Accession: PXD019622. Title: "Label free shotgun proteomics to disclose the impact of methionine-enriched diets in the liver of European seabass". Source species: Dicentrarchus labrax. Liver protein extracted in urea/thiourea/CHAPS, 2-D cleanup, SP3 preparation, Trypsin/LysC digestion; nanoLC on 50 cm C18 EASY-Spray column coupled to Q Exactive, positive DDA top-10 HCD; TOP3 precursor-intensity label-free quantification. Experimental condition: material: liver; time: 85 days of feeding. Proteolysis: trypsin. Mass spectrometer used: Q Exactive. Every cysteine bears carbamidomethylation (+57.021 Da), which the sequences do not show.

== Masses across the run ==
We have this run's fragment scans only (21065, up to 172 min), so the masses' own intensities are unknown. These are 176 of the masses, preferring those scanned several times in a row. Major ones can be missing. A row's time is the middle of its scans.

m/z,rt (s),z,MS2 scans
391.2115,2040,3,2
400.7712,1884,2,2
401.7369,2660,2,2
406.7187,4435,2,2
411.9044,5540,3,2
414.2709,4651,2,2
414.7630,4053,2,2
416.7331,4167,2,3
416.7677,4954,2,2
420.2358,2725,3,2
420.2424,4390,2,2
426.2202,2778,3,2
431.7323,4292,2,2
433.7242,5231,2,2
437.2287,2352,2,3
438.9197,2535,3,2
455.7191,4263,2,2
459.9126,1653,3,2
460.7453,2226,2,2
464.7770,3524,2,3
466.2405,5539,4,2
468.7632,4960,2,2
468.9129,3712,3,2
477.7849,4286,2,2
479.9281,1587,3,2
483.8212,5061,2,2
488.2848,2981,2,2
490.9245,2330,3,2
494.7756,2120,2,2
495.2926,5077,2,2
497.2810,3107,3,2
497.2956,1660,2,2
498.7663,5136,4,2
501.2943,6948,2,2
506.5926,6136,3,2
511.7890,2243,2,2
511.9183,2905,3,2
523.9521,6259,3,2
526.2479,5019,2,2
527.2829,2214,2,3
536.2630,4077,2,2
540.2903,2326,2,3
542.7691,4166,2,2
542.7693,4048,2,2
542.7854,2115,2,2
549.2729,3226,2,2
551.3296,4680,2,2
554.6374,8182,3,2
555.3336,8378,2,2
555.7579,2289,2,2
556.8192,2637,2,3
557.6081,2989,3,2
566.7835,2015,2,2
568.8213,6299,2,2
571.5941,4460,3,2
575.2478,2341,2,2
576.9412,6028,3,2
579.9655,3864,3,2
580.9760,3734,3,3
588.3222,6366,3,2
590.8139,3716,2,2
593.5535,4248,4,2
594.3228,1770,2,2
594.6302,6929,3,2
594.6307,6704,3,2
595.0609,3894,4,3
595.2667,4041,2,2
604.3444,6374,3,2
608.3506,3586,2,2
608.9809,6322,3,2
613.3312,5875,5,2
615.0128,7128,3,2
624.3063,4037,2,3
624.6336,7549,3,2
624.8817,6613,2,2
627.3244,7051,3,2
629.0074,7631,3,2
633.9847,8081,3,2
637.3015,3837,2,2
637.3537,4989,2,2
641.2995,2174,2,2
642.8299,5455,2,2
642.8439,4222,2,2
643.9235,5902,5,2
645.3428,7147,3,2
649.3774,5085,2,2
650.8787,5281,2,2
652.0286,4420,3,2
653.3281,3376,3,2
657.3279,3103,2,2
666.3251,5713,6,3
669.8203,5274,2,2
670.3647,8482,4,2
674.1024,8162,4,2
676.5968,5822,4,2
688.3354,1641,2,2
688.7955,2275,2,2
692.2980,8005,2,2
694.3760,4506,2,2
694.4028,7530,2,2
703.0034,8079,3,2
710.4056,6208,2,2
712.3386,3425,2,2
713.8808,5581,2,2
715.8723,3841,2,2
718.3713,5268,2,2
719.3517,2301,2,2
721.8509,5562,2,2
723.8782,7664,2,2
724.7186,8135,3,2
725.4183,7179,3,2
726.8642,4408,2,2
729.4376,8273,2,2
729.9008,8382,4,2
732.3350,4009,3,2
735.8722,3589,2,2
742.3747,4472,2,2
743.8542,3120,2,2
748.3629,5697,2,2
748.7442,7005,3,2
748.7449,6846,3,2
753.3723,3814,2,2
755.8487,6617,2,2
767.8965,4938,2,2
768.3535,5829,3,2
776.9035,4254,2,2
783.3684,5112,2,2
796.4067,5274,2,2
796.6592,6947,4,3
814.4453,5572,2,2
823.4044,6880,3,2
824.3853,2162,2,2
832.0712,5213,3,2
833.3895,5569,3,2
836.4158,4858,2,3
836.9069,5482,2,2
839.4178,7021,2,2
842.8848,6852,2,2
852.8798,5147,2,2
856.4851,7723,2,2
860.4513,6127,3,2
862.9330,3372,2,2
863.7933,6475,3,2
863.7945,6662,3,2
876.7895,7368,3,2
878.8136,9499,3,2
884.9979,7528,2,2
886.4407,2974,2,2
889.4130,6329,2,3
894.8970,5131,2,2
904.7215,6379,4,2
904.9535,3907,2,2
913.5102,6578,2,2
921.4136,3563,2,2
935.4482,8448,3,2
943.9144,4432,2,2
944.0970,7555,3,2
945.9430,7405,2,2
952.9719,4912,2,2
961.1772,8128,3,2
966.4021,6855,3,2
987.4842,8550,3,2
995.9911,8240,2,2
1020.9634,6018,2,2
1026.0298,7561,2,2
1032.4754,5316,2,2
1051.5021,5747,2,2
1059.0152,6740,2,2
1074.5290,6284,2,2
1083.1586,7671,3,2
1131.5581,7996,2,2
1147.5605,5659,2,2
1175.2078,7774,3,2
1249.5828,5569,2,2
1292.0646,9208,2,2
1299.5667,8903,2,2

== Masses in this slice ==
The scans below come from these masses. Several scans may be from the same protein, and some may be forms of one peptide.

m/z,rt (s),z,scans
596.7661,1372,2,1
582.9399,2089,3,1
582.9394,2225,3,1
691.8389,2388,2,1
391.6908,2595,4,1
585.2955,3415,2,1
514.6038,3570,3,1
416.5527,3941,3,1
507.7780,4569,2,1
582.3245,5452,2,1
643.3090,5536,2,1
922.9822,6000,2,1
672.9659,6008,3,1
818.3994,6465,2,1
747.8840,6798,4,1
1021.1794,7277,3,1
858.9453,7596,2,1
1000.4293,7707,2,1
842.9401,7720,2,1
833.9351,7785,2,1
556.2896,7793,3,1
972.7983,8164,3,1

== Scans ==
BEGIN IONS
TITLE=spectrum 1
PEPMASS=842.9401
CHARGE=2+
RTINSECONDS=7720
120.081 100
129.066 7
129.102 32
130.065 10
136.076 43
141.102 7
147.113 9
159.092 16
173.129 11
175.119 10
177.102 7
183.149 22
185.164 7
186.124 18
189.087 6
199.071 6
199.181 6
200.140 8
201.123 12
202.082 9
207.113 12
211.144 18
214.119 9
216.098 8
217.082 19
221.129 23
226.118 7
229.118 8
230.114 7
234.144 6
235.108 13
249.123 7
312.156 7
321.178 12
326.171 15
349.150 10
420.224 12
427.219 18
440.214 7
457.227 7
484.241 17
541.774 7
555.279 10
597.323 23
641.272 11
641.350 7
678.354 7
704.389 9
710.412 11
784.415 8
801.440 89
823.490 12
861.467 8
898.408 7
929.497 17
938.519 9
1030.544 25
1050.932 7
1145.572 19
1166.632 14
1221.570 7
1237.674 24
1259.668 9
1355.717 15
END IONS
Fragment ions: 147.11: y1 +K | 234.14: y2 +S | 321.18: y3 +S | 484.24: y4 +Y | 597.32: y5 +L | 710.41: y6 +I | 823.49: y7 +I | 938.52: y8 +D | 1166.63: y10 +DL | 1237.67: y11 +A | 235.11: b2 +FS | 349.15: b3 +N | 129.10: y1-H2O | 207.11: a2 | 457.23: DLDI internal | 120.08: Imm-F | 136.08: Imm-Y
Suggested sequence: FSNVADLDIILYSSK
Reliability: 0.99
Source protein: Glycine--tRNA ligase (A0A8C4FCL3)

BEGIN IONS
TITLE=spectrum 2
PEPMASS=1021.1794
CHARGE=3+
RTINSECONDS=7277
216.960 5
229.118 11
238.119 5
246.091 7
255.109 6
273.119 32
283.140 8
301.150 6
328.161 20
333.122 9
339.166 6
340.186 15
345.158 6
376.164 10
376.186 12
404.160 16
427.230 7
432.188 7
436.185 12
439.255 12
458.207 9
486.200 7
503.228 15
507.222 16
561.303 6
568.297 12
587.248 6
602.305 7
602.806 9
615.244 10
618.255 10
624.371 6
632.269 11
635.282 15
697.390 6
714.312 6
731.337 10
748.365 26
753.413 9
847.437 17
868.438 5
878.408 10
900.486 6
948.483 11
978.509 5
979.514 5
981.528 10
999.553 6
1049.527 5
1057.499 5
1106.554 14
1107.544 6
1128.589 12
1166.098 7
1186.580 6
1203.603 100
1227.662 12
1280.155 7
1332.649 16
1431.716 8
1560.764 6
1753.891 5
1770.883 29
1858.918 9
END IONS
Fragment ions: nothing assigned
Suggested sequence: none found

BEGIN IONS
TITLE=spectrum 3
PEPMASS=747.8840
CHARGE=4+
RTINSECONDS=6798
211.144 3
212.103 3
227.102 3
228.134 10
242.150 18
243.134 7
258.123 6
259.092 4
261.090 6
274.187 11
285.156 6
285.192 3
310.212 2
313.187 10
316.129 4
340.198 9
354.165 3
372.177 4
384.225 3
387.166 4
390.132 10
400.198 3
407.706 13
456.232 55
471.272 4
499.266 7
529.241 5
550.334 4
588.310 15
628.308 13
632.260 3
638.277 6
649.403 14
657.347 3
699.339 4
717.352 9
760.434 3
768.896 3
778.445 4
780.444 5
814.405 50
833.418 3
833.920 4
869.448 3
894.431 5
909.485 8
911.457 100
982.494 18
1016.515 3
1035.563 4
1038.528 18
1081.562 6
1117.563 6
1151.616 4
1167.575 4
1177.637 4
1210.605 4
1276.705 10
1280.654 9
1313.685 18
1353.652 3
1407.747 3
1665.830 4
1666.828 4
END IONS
Fragment ions: 274.19: y2 +VR | 588.31: y5 +ANE | 717.35: y6 +E | 814.41: y7 +P | 407.71: y7++ | 911.46: y8 +P | 456.23: y8++ | 982.49: y9 +A | 1081.56: y10 +V | 1210.61: y11 +E | 242.15: b3 +AAV | 313.19: b4 +A | 499.27: b5 +W | 628.31: b6 +E | 1177.64: b11 | 1276.71: b12 +V | 1407.75: b13 +M | 768.90: b14++ +E | 1665.83: b15 +E | 833.42: b15++ | 699.34: y6-H2O | 894.43: y8-NH3 | 285.19: a4 | 471.27: a5 | 211.14: PL internal | 212.10: PN internal | 227.10: EP internal | 243.13: EI internal | 258.12: AW internal | 259.09: EE internal | 261.09: ME internal | 310.21: PLV internal | 316.13: WE internal | 340.20: PNK internal | 354.17: EEI-H2O internal | 372.18: EEI internal | 387.17: AWE internal | 390.13: MEE internal | 550.33: PNKPL internal | 638.28: PPEANE internal | 649.40: PNKPLV internal | 833.92: b15++ iso1 | 1666.83: b15 iso1
Suggested sequence: AAVAWEPNKPLVMEEIEVAPPEANEVR
Reliability: 0.99
Source protein: Enoyl reductase (ER) domain-containing protein (LOC127357745, A0A8P4K828)
Probably mixed in: NLGVVMDTTPVTFEDVTIHR/3 at m/z 748.72, with 228.13: b2 | 285.16: b3 | 384.23: b4 | 869.45: y7 | 1016.52: y8 | 1117.56: y9 | 1313.69: y11

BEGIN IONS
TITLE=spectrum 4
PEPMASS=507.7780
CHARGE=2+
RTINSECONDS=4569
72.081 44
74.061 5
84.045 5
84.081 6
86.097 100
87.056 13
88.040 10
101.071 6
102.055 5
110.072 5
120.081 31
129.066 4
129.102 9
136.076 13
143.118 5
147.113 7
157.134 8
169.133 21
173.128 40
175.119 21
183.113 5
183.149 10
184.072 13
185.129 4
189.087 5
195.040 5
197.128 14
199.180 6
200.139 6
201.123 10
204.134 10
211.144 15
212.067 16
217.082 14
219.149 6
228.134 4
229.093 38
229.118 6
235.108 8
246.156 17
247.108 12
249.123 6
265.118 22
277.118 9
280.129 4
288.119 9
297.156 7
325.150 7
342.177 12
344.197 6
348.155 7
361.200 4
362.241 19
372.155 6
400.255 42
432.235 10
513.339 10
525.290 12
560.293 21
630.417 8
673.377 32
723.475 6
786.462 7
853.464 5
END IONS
Fragment ions: 175.12: y1 +R | 361.20: y2 +W | 432.24: y3 +A | 560.29: y4 +Q | 673.38: y5 +L | 786.46: y6 +I | 229.09: b2 +NN | 342.18: b3 +I | 212.07: b2-NH3 | 325.15: b3-NH3 | 87.06: a1 | 84.05: Imm-Q-NH3 | 86.10: Imm-L/I | 101.07: Imm-Q
Suggested sequence: NNILQAWR
Reliability: 0.99
Source protein: Glycine--tRNA ligase (A0A8C4FCL3)

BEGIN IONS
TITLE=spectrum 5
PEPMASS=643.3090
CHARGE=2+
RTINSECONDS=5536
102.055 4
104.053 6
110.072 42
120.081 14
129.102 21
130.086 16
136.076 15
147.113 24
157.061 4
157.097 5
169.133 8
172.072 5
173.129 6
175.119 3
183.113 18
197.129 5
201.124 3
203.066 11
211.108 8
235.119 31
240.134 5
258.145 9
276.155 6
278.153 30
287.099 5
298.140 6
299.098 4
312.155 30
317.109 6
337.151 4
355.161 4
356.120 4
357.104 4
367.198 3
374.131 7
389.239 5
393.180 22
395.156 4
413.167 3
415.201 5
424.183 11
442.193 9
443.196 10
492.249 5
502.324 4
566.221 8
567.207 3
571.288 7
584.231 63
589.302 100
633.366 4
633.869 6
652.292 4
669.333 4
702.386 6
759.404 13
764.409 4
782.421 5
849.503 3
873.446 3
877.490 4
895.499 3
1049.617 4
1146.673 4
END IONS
Fragment ions: 147.11: y1 +K | 278.15: y2 +M | 393.18: y3 +D | 492.25: y4 +V | 589.30: y5 +P | 702.39: y6 +L | 759.40: y7 +G | 873.45: y8 +N | 211.11: b2 +[-17.0265]-QV | 298.14: b3 +S | 413.17: b4 +D | 584.23: b6 +NG | 129.10: y1-H2O | 130.09: y1-NH3 | 571.29: y5-H2O | 395.16: b4-H2O | 566.22: b6-H2O | 567.21: b6-NH3 | 183.11: a2 | 169.13: PV-CO internal | 172.07: NG internal | 197.13: PV internal | 203.07: SD internal | 287.10: DNG internal | 299.10: SDN-H2O internal | 312.16: PVD internal | 317.11: SDN internal | 374.13: SDNG internal | 443.20: PVDM internal | 104.05: Imm-M
Suggested sequence: [-17.0265]-QVSDNGLPVDMK
Reliability: 0.99
Source protein: Flavin-containing monooxygenase (LOC127350568, A0A8C4DID8)
Probably mixed in: HPSLSFILLEK/2 at m/z 642.37, with 235.12: b2 | 276.16: y2 | 389.24: y3 | 502.32: y4 | 669.33: b6 | 782.42: b7 | 849.50: y7 | 895.50: b8 | 1049.62: y9 | 1146.67: y10

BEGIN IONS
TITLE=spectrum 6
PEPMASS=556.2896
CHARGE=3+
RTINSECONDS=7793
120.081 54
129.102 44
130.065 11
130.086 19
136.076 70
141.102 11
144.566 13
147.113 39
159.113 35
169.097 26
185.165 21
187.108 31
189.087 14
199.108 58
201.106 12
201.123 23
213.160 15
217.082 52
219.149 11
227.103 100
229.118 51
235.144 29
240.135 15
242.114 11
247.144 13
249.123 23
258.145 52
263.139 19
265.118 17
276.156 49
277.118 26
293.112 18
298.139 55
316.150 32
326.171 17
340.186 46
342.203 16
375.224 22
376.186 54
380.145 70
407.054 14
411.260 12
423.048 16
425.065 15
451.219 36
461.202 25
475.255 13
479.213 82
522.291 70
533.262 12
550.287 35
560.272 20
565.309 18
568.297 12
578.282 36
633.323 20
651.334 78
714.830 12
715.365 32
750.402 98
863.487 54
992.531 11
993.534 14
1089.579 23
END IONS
Fragment ions: 147.11: y1 +K | 276.16: y2 +E | 375.22: y3 +V | 522.29: y4 +F | 651.33: y5 +E | 326.17: y5++ | 750.40: y6 +V | 863.49: y7 +I | 992.53: y8 +E | 1089.58: y9 +P | 187.11: b2 +VS | 316.15: b3 +E | 479.21: b4 +Y | 578.28: b5 +V | 129.10: y1-H2O | 130.09: y1-NH3 | 258.15: y2-H2O | 633.32: y5-H2O | 169.10: b2-H2O | 298.14: b3-H2O | 461.20: b4-H2O | 560.27: b5-H2O | 159.11: a2 | 451.22: a4 | 550.29: p-H2O+++ | 185.17: IV-CO internal | 189.09: SE-CO internal | 199.11: PE-CO internal | 201.12: VE-CO internal | 213.16: IV internal | 217.08: SE internal | 219.15: FV-CO internal | 227.10: PE internal | 229.12: VE internal | 235.14: YV-CO internal | 247.14: FV internal | 249.12: EF-CO internal | 263.14: YV internal | 265.12: EY-CO internal | 277.12: EF internal | 293.11: EY internal | 340.19: PEI internal | 342.20: EIV internal | 376.19: VEF internal | 380.15: SEY internal | 475.26: VEFV internal | 568.30: PEIVE internal | 715.37: PEIVEF internal | 120.08: Imm-F | 136.08: Imm-Y | 993.53: y8 iso1
Suggested sequence: VSEYVPEIVEFVEK
Reliability: 0.99
Source protein: Cysteine--tRNA ligase, cytoplasmic (cars1, A0A8C4EUS7)

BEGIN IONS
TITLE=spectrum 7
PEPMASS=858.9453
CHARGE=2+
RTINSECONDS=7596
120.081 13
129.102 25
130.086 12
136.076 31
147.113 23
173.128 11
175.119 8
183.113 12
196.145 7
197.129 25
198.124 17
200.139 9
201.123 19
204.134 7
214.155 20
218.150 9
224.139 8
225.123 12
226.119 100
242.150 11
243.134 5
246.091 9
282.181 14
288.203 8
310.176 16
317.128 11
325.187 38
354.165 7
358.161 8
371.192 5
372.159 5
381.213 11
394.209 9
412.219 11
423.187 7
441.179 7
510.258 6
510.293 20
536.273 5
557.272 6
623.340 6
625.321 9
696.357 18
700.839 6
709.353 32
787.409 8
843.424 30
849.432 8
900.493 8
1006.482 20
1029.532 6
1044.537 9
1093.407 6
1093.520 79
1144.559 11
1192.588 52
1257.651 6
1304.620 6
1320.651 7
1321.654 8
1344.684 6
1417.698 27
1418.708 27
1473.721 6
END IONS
Fragment ions: nothing assigned
Suggested sequence: unknown

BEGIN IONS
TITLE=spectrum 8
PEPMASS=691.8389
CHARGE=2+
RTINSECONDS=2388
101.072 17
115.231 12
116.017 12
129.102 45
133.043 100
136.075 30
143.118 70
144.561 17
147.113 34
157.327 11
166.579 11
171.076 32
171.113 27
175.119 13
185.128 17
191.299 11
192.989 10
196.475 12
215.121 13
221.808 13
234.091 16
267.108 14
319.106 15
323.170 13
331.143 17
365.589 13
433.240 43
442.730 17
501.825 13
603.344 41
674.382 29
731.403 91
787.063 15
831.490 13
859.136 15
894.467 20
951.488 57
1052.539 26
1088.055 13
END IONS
Fragment ions: 147.11: y1 +K | 433.24: y4 +NTA | 603.34: y6 +AV | 674.38: y7 +A | 731.40: y8 +G | 894.47: y9 +Y | 951.49: y10 +G | 1052.54: y11 +T | 171.11: b2 +GI | 331.14: b3 +C | 129.10: y1-H2O | 143.12: a2 | 319.11: CTG internal | 133.04: Imm-C(cam) | 136.08: Imm-Y
Suggested sequence: GICTGYGAAVNTAK
Reliability: 0.99
Source protein: Enoyl reductase (ER) domain-containing protein (LOC127357745, A0A8P4K828)

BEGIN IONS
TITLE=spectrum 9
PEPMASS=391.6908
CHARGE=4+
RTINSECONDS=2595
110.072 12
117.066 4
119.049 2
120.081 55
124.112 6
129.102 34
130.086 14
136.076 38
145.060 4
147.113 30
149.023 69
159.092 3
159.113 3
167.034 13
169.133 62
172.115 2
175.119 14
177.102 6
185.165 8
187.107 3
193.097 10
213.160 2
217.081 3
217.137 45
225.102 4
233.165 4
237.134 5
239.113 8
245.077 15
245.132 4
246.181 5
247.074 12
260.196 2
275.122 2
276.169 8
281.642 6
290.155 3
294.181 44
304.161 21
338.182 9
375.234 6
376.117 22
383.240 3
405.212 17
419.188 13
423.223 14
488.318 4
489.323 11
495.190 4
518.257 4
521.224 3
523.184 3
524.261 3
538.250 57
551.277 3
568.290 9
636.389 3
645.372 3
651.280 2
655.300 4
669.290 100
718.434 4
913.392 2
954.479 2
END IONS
Fragment ions: nothing assigned
Suggested sequence: not identified
Several fragments fit a peptide of similar m/z: THVWMVDER/3 at m/z 391.52, with 175.12: y1 | 239.11: b2 | 304.16: y2 | 338.18: b3 | 419.19: y3 | 518.26: y4 | 524.26: b4 | 655.30: b5

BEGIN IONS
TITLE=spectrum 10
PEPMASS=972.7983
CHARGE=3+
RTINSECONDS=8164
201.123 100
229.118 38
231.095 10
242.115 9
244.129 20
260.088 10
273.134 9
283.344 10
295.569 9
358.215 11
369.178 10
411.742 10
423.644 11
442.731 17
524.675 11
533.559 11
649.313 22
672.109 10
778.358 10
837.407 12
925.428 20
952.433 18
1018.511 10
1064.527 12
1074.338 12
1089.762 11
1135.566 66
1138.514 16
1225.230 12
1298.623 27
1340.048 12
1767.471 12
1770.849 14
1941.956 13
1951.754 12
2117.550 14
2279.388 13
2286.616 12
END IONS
Fragment ions: 649.31: y6 | 778.36: y7 +E | 925.43: y8 +F | 1135.57: y10 +PI | 1298.62: y11 +Y | 1941.96: y17 | 1064.53: y18++ +W | 229.12: b2 +DL | 201.12: a2 | 260.09: SN[+0.9840]G internal | 358.22: PIF internal
Suggested sequence: DLSN[+0.9840]GTLSWAEVESKYPIFEGQETSK
Reliability: 0.90
Source protein: Glycine--tRNA ligase (A0A8C4FCL3)

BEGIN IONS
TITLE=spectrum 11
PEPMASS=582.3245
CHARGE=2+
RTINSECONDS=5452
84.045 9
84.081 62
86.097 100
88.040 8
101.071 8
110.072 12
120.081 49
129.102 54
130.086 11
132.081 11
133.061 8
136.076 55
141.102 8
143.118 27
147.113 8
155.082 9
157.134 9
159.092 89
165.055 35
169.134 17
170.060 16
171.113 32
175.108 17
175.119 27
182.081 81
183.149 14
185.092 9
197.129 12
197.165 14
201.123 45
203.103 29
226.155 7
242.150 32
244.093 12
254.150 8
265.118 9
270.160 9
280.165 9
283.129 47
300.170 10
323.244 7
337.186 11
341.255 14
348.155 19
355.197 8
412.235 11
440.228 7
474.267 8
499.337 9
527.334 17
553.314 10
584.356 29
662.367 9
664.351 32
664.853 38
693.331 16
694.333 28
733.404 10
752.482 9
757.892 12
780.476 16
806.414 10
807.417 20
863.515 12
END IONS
Fragment ions: 182.08: y1 +Y | 283.13: y2 +T | 341.26: b3 +KVL | 527.33: b4 +W | 584.36: b5 +G | 780.48: b7 +PV | 265.12: y2-H2O | 323.24: b3-H2O | 863.52: b8-H2O | 499.34: a4 | 752.48: a7 | 254.15: GPV internal | 355.20: GPVT internal | 440.23: WGPV internal | 84.08: Imm-K-NH3 | 86.10: Imm-L/I | 136.08: Imm-Y | 159.09: Imm-W
Suggested sequence: KVLWGPVTTY
Reliability: 0.99
Source protein: Flavin-containing monooxygenase (LOC127350568, A0A8C4DID8)

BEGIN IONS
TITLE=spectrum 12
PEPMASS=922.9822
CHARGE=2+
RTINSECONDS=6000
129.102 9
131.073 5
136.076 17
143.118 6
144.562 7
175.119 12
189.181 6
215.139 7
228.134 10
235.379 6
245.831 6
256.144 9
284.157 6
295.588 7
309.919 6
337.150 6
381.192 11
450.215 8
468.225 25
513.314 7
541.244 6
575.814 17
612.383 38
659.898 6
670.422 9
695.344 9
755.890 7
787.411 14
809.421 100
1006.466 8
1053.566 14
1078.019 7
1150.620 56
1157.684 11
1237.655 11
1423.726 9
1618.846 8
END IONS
Fragment ions: 175.12: y1 +R | 513.31: y4 +PQL | 612.38: y5 +V | 1053.57: y10 | 1150.62: y11 +P | 575.81: y11++ | 1237.66: y12 +S | 1423.73: y13 +W | 809.42: y15++ +PP | 228.13: b2 +VQ | 695.34: b6 | 381.19: PPW internal | 468.23: PPWS internal
Suggested sequence: VQPPWSPPAGTDVPQLR
Reliability: 0.99
Source protein: Cysteine--tRNA ligase, cytoplasmic (cars1, A0A8C4EUS7)

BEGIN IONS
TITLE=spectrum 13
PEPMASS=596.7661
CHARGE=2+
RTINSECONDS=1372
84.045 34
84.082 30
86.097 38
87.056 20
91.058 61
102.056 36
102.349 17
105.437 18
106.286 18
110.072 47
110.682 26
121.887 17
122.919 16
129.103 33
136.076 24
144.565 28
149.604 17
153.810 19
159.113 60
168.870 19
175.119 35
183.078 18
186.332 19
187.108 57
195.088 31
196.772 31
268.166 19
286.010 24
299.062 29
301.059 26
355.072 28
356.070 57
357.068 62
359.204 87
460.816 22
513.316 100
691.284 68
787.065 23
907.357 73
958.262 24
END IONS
Fragment ions: 175.12: y1 +R | 359.20: y3 +PS | 691.28: y6 +GCD | 907.36: y8 +SE | 187.11: b2 +VS | 268.17: b3-H2O | 159.11: a2 | 84.05: Imm-E-H2O | 102.06: Imm-E
Suggested sequence: VSVSEGCDPSR
Reliability: 0.99
Source protein: Filamin B (flnbl, A0A8C4ELE5)

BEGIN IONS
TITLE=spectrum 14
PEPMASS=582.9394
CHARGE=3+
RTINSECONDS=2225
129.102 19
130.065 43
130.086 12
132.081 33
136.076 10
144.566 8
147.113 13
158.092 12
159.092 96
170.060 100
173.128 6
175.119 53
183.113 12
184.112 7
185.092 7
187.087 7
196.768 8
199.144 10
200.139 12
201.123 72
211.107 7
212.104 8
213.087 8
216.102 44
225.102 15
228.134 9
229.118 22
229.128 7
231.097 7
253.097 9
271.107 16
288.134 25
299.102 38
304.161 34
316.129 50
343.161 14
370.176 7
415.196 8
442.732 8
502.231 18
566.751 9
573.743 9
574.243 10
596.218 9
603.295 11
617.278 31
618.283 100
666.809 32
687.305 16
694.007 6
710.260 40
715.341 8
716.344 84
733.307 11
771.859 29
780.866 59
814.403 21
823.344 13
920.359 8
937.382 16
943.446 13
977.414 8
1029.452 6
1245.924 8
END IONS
Fragment ions: 175.12: y1 +R | 304.16: y2 +E | 618.28: y5 +GQE | 733.31: y6 +D | 502.23: y8++ +NR | 566.75: y9++ +E | 617.28: y10++ +T | 666.81: y11++ +V | 716.34: y12++ +V | 780.87: y13++ +E | 316.13: b2 +WE | 415.20: b3 +V | 158.09: y1-NH3 | 771.86: y13-H2O++ | 288.13: a2 | 173.13: VT-CO internal | 183.11: VT-H2O internal | 199.14: VV internal | 201.12: VT internal | 211.11: EV-H2O internal | 213.09: TE-H2O internal | 229.12: EV internal | 231.10: TE internal | 159.09: Imm-W
Suggested sequence: WEVVTENRDGQEER
Reliability: 0.99
Source protein: Flavin-containing monooxygenase (LOC127350568, A0A8C4DID8)

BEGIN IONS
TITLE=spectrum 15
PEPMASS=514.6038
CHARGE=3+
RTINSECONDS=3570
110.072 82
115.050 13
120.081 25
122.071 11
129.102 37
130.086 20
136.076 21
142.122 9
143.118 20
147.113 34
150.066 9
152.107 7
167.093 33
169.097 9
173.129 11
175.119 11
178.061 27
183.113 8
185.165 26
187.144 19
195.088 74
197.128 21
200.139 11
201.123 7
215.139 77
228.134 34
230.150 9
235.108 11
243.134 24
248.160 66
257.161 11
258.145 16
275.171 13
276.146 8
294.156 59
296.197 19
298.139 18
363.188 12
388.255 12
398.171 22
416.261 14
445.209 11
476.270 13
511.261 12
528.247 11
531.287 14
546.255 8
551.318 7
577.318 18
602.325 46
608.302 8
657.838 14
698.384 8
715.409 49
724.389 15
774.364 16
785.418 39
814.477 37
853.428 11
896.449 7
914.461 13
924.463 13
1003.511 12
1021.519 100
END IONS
Fragment ions: 147.11: y1 +K | 248.16: y2 +T | 363.19: y3 +D | 476.27: y4 +I | 577.32: y5 +T | 724.39: y6 +F | 853.43: y7 +E | 924.46: y8 +A | 1021.52: y9 +P | 511.26: y9++ | 608.30: y11++ +GH | 657.84: y12++ +V | 115.05: b2 +GG | 228.13: b3 +L | 129.10: y1-H2O | 130.09: y1-NH3 | 230.15: y2-H2O | 1003.51: y9-H2O | 200.14: a3 | 294.16: VGH internal | 298.14: PAE internal | 445.21: PAEF internal | 546.26: PAEFT internal | 110.07: Imm-H | 120.08: Imm-F
Suggested sequence: GGLVGHPAEFTIDTK
Reliability: 0.99
Source protein: Filamin B (flnbl, A0A8C4ELE5)
Probably mixed in: LESFYIQK/2 at m/z 514.28, with 243.13: b2 | 275.17: y2 | 388.26: y3 | 551.32: y4 | 698.38: y5 | 785.42: y6 | 914.46: y7

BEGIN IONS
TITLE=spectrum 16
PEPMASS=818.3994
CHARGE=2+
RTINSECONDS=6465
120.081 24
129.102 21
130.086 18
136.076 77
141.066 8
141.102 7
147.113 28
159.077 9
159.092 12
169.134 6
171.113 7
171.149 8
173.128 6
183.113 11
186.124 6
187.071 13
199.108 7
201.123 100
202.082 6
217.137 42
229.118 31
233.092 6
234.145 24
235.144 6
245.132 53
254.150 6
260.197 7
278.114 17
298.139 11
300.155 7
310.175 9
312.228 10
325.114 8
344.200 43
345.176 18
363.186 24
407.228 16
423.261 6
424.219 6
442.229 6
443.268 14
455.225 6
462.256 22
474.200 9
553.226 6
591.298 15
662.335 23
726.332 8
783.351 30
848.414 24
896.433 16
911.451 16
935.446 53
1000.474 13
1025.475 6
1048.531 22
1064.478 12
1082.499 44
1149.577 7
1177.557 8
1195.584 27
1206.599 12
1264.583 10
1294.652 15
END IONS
Fragment ions: 147.11: y1 +K | 234.15: y2 +S | 363.19: y3 +E | 462.26: y4 +V | 591.30: y5 +E | 662.34: y6 +A | 848.41: y7 +W | 935.45: y8 +S | 1048.53: y9 +L | 1149.58: y10 +T | 1206.60: y11 +G | 229.12: b2 +DL | 129.10: y1-H2O | 130.09: y1-NH3 | 345.18: y3-H2O | 298.14: b3-H2O | 201.12: a2 | 300.16: AEV internal | 474.20: SWAE internal | 159.09: Imm-W
Suggested sequence: DLSNGTLSWAEVESK
Reliability: 0.99
Source protein: Glycine--tRNA ligase (A0A8C4FCL3)
Probably mixed in: GEYNVYSTFQSHEPEFDYLK/3 at m/z 818.37, with 187.07: b2 | 260.20: y2 | 423.26: y3 | 911.45: y7 | 1177.56: y9 | 1264.58: y10

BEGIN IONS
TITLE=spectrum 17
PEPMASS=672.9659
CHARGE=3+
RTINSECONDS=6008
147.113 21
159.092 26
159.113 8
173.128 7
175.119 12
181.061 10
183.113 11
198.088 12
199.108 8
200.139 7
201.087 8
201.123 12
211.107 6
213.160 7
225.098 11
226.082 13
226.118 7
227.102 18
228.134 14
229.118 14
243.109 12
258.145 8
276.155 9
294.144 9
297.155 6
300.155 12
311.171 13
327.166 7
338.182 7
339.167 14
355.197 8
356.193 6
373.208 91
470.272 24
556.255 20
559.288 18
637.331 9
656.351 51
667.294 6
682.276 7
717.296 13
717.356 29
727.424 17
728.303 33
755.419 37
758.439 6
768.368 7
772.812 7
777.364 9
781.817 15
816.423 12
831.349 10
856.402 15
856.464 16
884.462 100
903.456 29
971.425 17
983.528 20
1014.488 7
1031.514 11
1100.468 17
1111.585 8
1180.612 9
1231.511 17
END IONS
Fragment ions: 175.12: y1 +R | 338.18: y2 +Y | 556.26: y4 +SM | 728.30: y6 +GD | 856.40: y7 +K | 971.43: y8 +D | 1100.47: y9 +E | 1231.51: y10 +M | 717.30: y12++ +AM | 781.82: y13++ +E | 831.35: y14++ +V | 243.11: b2 +QN | 356.19: b3 +I | 772.81: y13-H2O++ | 225.10: b2-H2O | 226.08: b2-NH3 | 339.17: b3-NH3 | 637.33: b6-H2O | 768.37: b7-H2O | 667.29: p-NH3+++ | 300.16: VEA internal
Suggested sequence: QNIVEAMMEDKGDSMYR
Reliability: 0.99
Source protein: Filamin B (flnbl, A0A8C4ELE5)

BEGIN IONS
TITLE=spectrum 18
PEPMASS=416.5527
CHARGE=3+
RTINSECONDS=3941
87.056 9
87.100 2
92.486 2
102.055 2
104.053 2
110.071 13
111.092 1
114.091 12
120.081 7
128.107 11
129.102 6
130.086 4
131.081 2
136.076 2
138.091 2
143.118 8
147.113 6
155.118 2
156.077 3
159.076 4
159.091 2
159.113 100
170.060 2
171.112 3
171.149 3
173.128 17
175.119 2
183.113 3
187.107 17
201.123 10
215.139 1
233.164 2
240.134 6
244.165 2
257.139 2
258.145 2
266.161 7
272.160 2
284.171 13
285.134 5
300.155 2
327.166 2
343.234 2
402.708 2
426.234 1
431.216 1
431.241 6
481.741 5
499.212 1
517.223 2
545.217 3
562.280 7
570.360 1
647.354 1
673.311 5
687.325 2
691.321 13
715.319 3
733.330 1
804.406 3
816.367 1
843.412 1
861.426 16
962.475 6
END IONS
Fragment ions: 147.11: y1 +K | 284.17: y2 +H | 431.24: y3 +F | 562.28: y4 +M | 691.32: y5 +E | 804.41: y6 +I | 402.71: y6++ | 861.43: y7 +G | 431.22: y7++ | 962.48: y8 +T | 481.74: y8++ | 187.11: b2 +SV | 129.10: y1-H2O | 130.09: y1-NH3 | 266.16: y2-H2O | 673.31: y5-H2O | 843.41: y7-H2O | 426.23: b5-H2O | 159.11: a2 | 131.08: TG-CO internal | 143.12: GI-CO internal | 159.08: TG internal | 171.11: GI internal | 173.13: VT-CO internal | 183.11: VT-H2O internal | 201.12: VT internal | 240.13: VTG-H2O internal | 257.14: FH-CO internal | 258.15: VTG internal | 272.16: TGI internal | 285.13: FH internal | 300.16: GIE internal | 545.22: EMFH internal | 102.06: Imm-E | 104.05: Imm-M | 110.07: Imm-H | 120.08: Imm-F
Suggested sequence: SVVTGIEMFHK
Reliability: 0.99
Source protein: Elongation factor Tu (tufm, A0A8P4GFF2)

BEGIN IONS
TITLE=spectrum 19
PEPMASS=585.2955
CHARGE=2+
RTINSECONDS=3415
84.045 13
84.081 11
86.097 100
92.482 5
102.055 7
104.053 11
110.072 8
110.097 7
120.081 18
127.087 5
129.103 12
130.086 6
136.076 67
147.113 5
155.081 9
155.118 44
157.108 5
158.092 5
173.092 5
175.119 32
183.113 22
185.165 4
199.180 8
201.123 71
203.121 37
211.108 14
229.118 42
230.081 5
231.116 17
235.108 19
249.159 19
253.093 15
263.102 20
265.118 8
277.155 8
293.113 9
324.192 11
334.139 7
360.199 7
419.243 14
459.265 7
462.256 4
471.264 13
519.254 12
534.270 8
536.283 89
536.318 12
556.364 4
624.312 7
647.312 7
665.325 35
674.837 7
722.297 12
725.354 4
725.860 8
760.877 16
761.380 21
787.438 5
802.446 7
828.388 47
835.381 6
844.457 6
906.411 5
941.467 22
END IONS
Fragment ions: 175.12: y1 +R | 536.28: y4 +PTY | 665.33: y5 +E | 828.39: y6 +Y | 941.47: y7 +L | 229.12: b2 +EV | 157.11: y1-H2O | 158.09: y1-NH3 | 519.25: y4-NH3 | 647.31: y5-H2O | 211.11: b2-H2O | 324.19: b3-H2O | 102.06: a1 | 201.12: a2 | 249.16: LY-CO internal | 265.12: TY internal | 277.16: LY internal | 293.11: YE internal | 84.05: Imm-E-H2O | 86.10: Imm-L/I | 136.08: Imm-Y
Suggested sequence: EVLYEPTYR
Reliability: 0.99
Source protein: UDP-glucuronosyltransferase (LOC127376571, A0A8P4KMC6)

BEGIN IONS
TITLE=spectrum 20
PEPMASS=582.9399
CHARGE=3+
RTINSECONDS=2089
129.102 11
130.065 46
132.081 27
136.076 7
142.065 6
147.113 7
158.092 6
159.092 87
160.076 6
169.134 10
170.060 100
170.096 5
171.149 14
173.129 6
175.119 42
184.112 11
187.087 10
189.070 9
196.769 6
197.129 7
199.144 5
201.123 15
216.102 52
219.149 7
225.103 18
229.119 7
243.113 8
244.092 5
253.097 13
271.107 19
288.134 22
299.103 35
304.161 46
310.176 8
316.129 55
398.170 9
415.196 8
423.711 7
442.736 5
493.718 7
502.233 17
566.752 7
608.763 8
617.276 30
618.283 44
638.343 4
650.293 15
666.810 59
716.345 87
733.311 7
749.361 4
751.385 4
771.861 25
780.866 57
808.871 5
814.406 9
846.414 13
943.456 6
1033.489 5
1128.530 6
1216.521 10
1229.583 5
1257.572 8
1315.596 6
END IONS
Same precursor as scan 14, but 2 min earlier. The peaks in common include scan 14's y5, y6, y8++, y9++, y10++, y11++, y12++ and y13++.
Fragment ions: 175.12: y1 +R | 304.16: y2 +E | 618.28: y5 +GQE | 733.31: y6 +D | 502.23: y8++ +NR | 566.75: y9++ +E | 617.28: y10++ +T | 666.81: y11++ +V | 716.35: y12++ +V | 780.87: y13++ +E | 316.13: b2 +WE | 415.20: b3 +V | 158.09: y1-NH3 | 493.72: y8-NH3++ | 1216.52: y10-NH3 | 608.76: y10-NH3++ | 1315.60: y11-NH3 | 771.86: y13-H2O++ | 288.13: a2 | 171.15: VV-CO internal | 173.13: VT-CO internal | 199.14: VV internal | 201.12: VT internal | 229.12: EV internal | 244.09: EN internal | 159.09: Imm-W
Suggested sequence: WEVVTENRDGQEER
Reliability: 0.99
Source protein: Flavin-containing monooxygenase (LOC127350568, A0A8C4DID8)

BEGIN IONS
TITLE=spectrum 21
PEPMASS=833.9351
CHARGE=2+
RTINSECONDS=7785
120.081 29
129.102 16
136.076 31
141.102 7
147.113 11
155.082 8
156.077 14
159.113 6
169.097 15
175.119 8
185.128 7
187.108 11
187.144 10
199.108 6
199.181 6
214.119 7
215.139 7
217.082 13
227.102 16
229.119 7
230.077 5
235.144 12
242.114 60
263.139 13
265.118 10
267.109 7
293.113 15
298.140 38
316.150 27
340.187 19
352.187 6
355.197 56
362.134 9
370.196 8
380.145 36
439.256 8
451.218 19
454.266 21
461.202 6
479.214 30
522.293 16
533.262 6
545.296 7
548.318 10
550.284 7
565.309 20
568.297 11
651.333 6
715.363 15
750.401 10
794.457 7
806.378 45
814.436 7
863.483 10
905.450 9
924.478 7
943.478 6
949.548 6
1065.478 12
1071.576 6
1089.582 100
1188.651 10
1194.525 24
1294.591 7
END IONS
The same neutral mass as scan 6, in a different charge state and at about the same time. The peaks in common include scan 6's b3, b4, y1, y4, y5, y6, y7 and y9.
Fragment ions: 147.11: y1 +K | 522.29: y4 +FVE | 651.33: y5 +E | 750.40: y6 +V | 863.48: y7 +I | 1089.58: y9 +PE | 545.30: y9++ | 1188.65: y10 +V | 187.11: b2 +VS | 316.15: b3 +E | 479.21: b4 +Y | 129.10: y1-H2O | 1071.58: y9-H2O | 169.10: b2-H2O | 298.14: b3-H2O | 461.20: b4-H2O | 159.11: a2 | 451.22: a4 | 340.19: PEI internal | 362.13: SEY-H2O internal | 380.15: SEY internal | 439.26: VPEI internal | 568.30: PEIVE internal | 715.36: PEIVEF internal | 120.08: Imm-F | 136.08: Imm-Y
Suggested sequence: VSEYVPEIVEFVEK
Reliability: 0.99
Source protein: Cysteine--tRNA ligase, cytoplasmic (cars1, A0A8C4EUS7)

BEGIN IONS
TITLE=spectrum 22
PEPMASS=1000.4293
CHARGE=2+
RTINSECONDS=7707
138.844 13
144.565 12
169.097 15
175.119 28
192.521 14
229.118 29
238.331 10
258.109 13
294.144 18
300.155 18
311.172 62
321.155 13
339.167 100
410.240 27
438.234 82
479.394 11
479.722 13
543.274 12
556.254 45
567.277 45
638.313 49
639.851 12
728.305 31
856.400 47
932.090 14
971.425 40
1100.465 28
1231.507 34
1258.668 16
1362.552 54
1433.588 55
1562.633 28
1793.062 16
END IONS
Compared with scan 17, the neutral mass is about 17.03 Da lighter. Shared peaks include scan 17's y1, y4, y6, y7, y8, y9 and y10. Shifted by that mass: that scan's b3 to 339.17.
Fragment ions: 175.12: y1 +R | 556.25: y4 +SMY | 728.31: y6 +GD | 856.40: y7 +K | 971.43: y8 +D | 1100.47: y9 +E | 1231.51: y10 +M | 1362.55: y11 +M | 1433.59: y12 +A | 1562.63: y13 +E | 339.17: b3 +[-17.0265]-QNI | 438.23: b4 +V | 567.28: b5 +E | 638.31: b6 +A | 321.16: b3-H2O | 311.17: a3 | 410.24: a4 | 229.12: VE internal | 300.16: VEA internal
Suggested sequence: [-17.0265]-QNIVEAMMEDKGDSMYR
Reliability: 0.99
Source protein: Filamin B (flnbl, A0A8C4ELE5)

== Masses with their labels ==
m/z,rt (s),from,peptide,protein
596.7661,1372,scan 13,VSVSEGCDPSR,flnbl
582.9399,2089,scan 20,WEVVTENRDGQEER,Flavin-containing monooxygenase (A0A8C4DID8)
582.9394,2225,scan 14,WEVVTENRDGQEER,Flavin-containing monooxygenase (A0A8C4DID8)
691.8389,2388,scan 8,GICTGYGAAVNTAK,Enoyl reductase (ER) domain-containing protein (A0A8P4K828)
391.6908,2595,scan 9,unknown,-
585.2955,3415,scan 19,EVLYEPTYR,UDP-glucuronosyltransferase (A0A8P4KMC6)
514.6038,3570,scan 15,GGLVGHPAEFTIDTK,flnbl
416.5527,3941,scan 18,SVVTGIEMFHK,tufm
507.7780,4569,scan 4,NNILQAWR,Glycine--tRNA ligase (A0A8C4FCL3)
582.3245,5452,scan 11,KVLWGPVTTY,Flavin-containing monooxygenase (A0A8C4DID8)
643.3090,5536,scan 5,[-17.0265]-QVSDNGLPVDMK,Flavin-containing monooxygenase (A0A8C4DID8)
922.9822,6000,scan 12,VQPPWSPPAGTDVPQLR,cars1
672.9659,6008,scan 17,QNIVEAMMEDKGDSMYR,flnbl
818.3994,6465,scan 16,DLSNGTLSWAEVESK,Glycine--tRNA ligase (A0A8C4FCL3)
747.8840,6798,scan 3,AAVAWEPNKPLVMEEIEVAPPEANEVR,Enoyl reductase (ER) domain-containing protein (A0A8P4K828)
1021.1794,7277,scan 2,unknown,-
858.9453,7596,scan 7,unknown,-
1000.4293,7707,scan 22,[-17.0265]-QNIVEAMMEDKGDSMYR,flnbl
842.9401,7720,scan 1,FSNVADLDIILYSSK,Glycine--tRNA ligase (A0A8C4FCL3)
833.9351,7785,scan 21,VSEYVPEIVEFVEK,cars1
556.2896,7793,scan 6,VSEYVPEIVEFVEK,cars1
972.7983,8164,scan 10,DLSN[+0.9840]GTLSWAEVESKYPIFEGQETSK,Glycine--tRNA ligase (A0A8C4FCL3)

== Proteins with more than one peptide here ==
- Scans 1, 4, 10 and 16: 4 peptides of Glycine--tRNA ligase (A0A8C4FCL3). These scans cover residues 173-180, 379-393 and 727-752 of its 758 residues.
- Scans 3 and 8: 2 peptides of Enoyl reductase (ER) domain-containing protein (LOC127357745, A0A8P4K828). These scans cover residues 12-38 and 177-190 of its 378 residues.
- Scans 5, 11, 14 and 20: 3 peptides of Flavin-containing monooxygenase (LOC127350568, A0A8C4DID8). These scans cover residues 125-138, 224-235 and 463-472 of its 553 residues.
- Scans 6, 12 and 21: 2 peptides of Cysteine--tRNA ligase, cytoplasmic (cars1, A0A8C4EUS7). These scans cover residues 103-119 and 330-343 of its 833 residues.
- Scans 13, 15, 17 and 22: 3 peptides of Filamin B (flnbl, A0A8C4ELE5). These scans cover residues 398-414, 1047-1061 and 1327-1337 of its 2615 residues.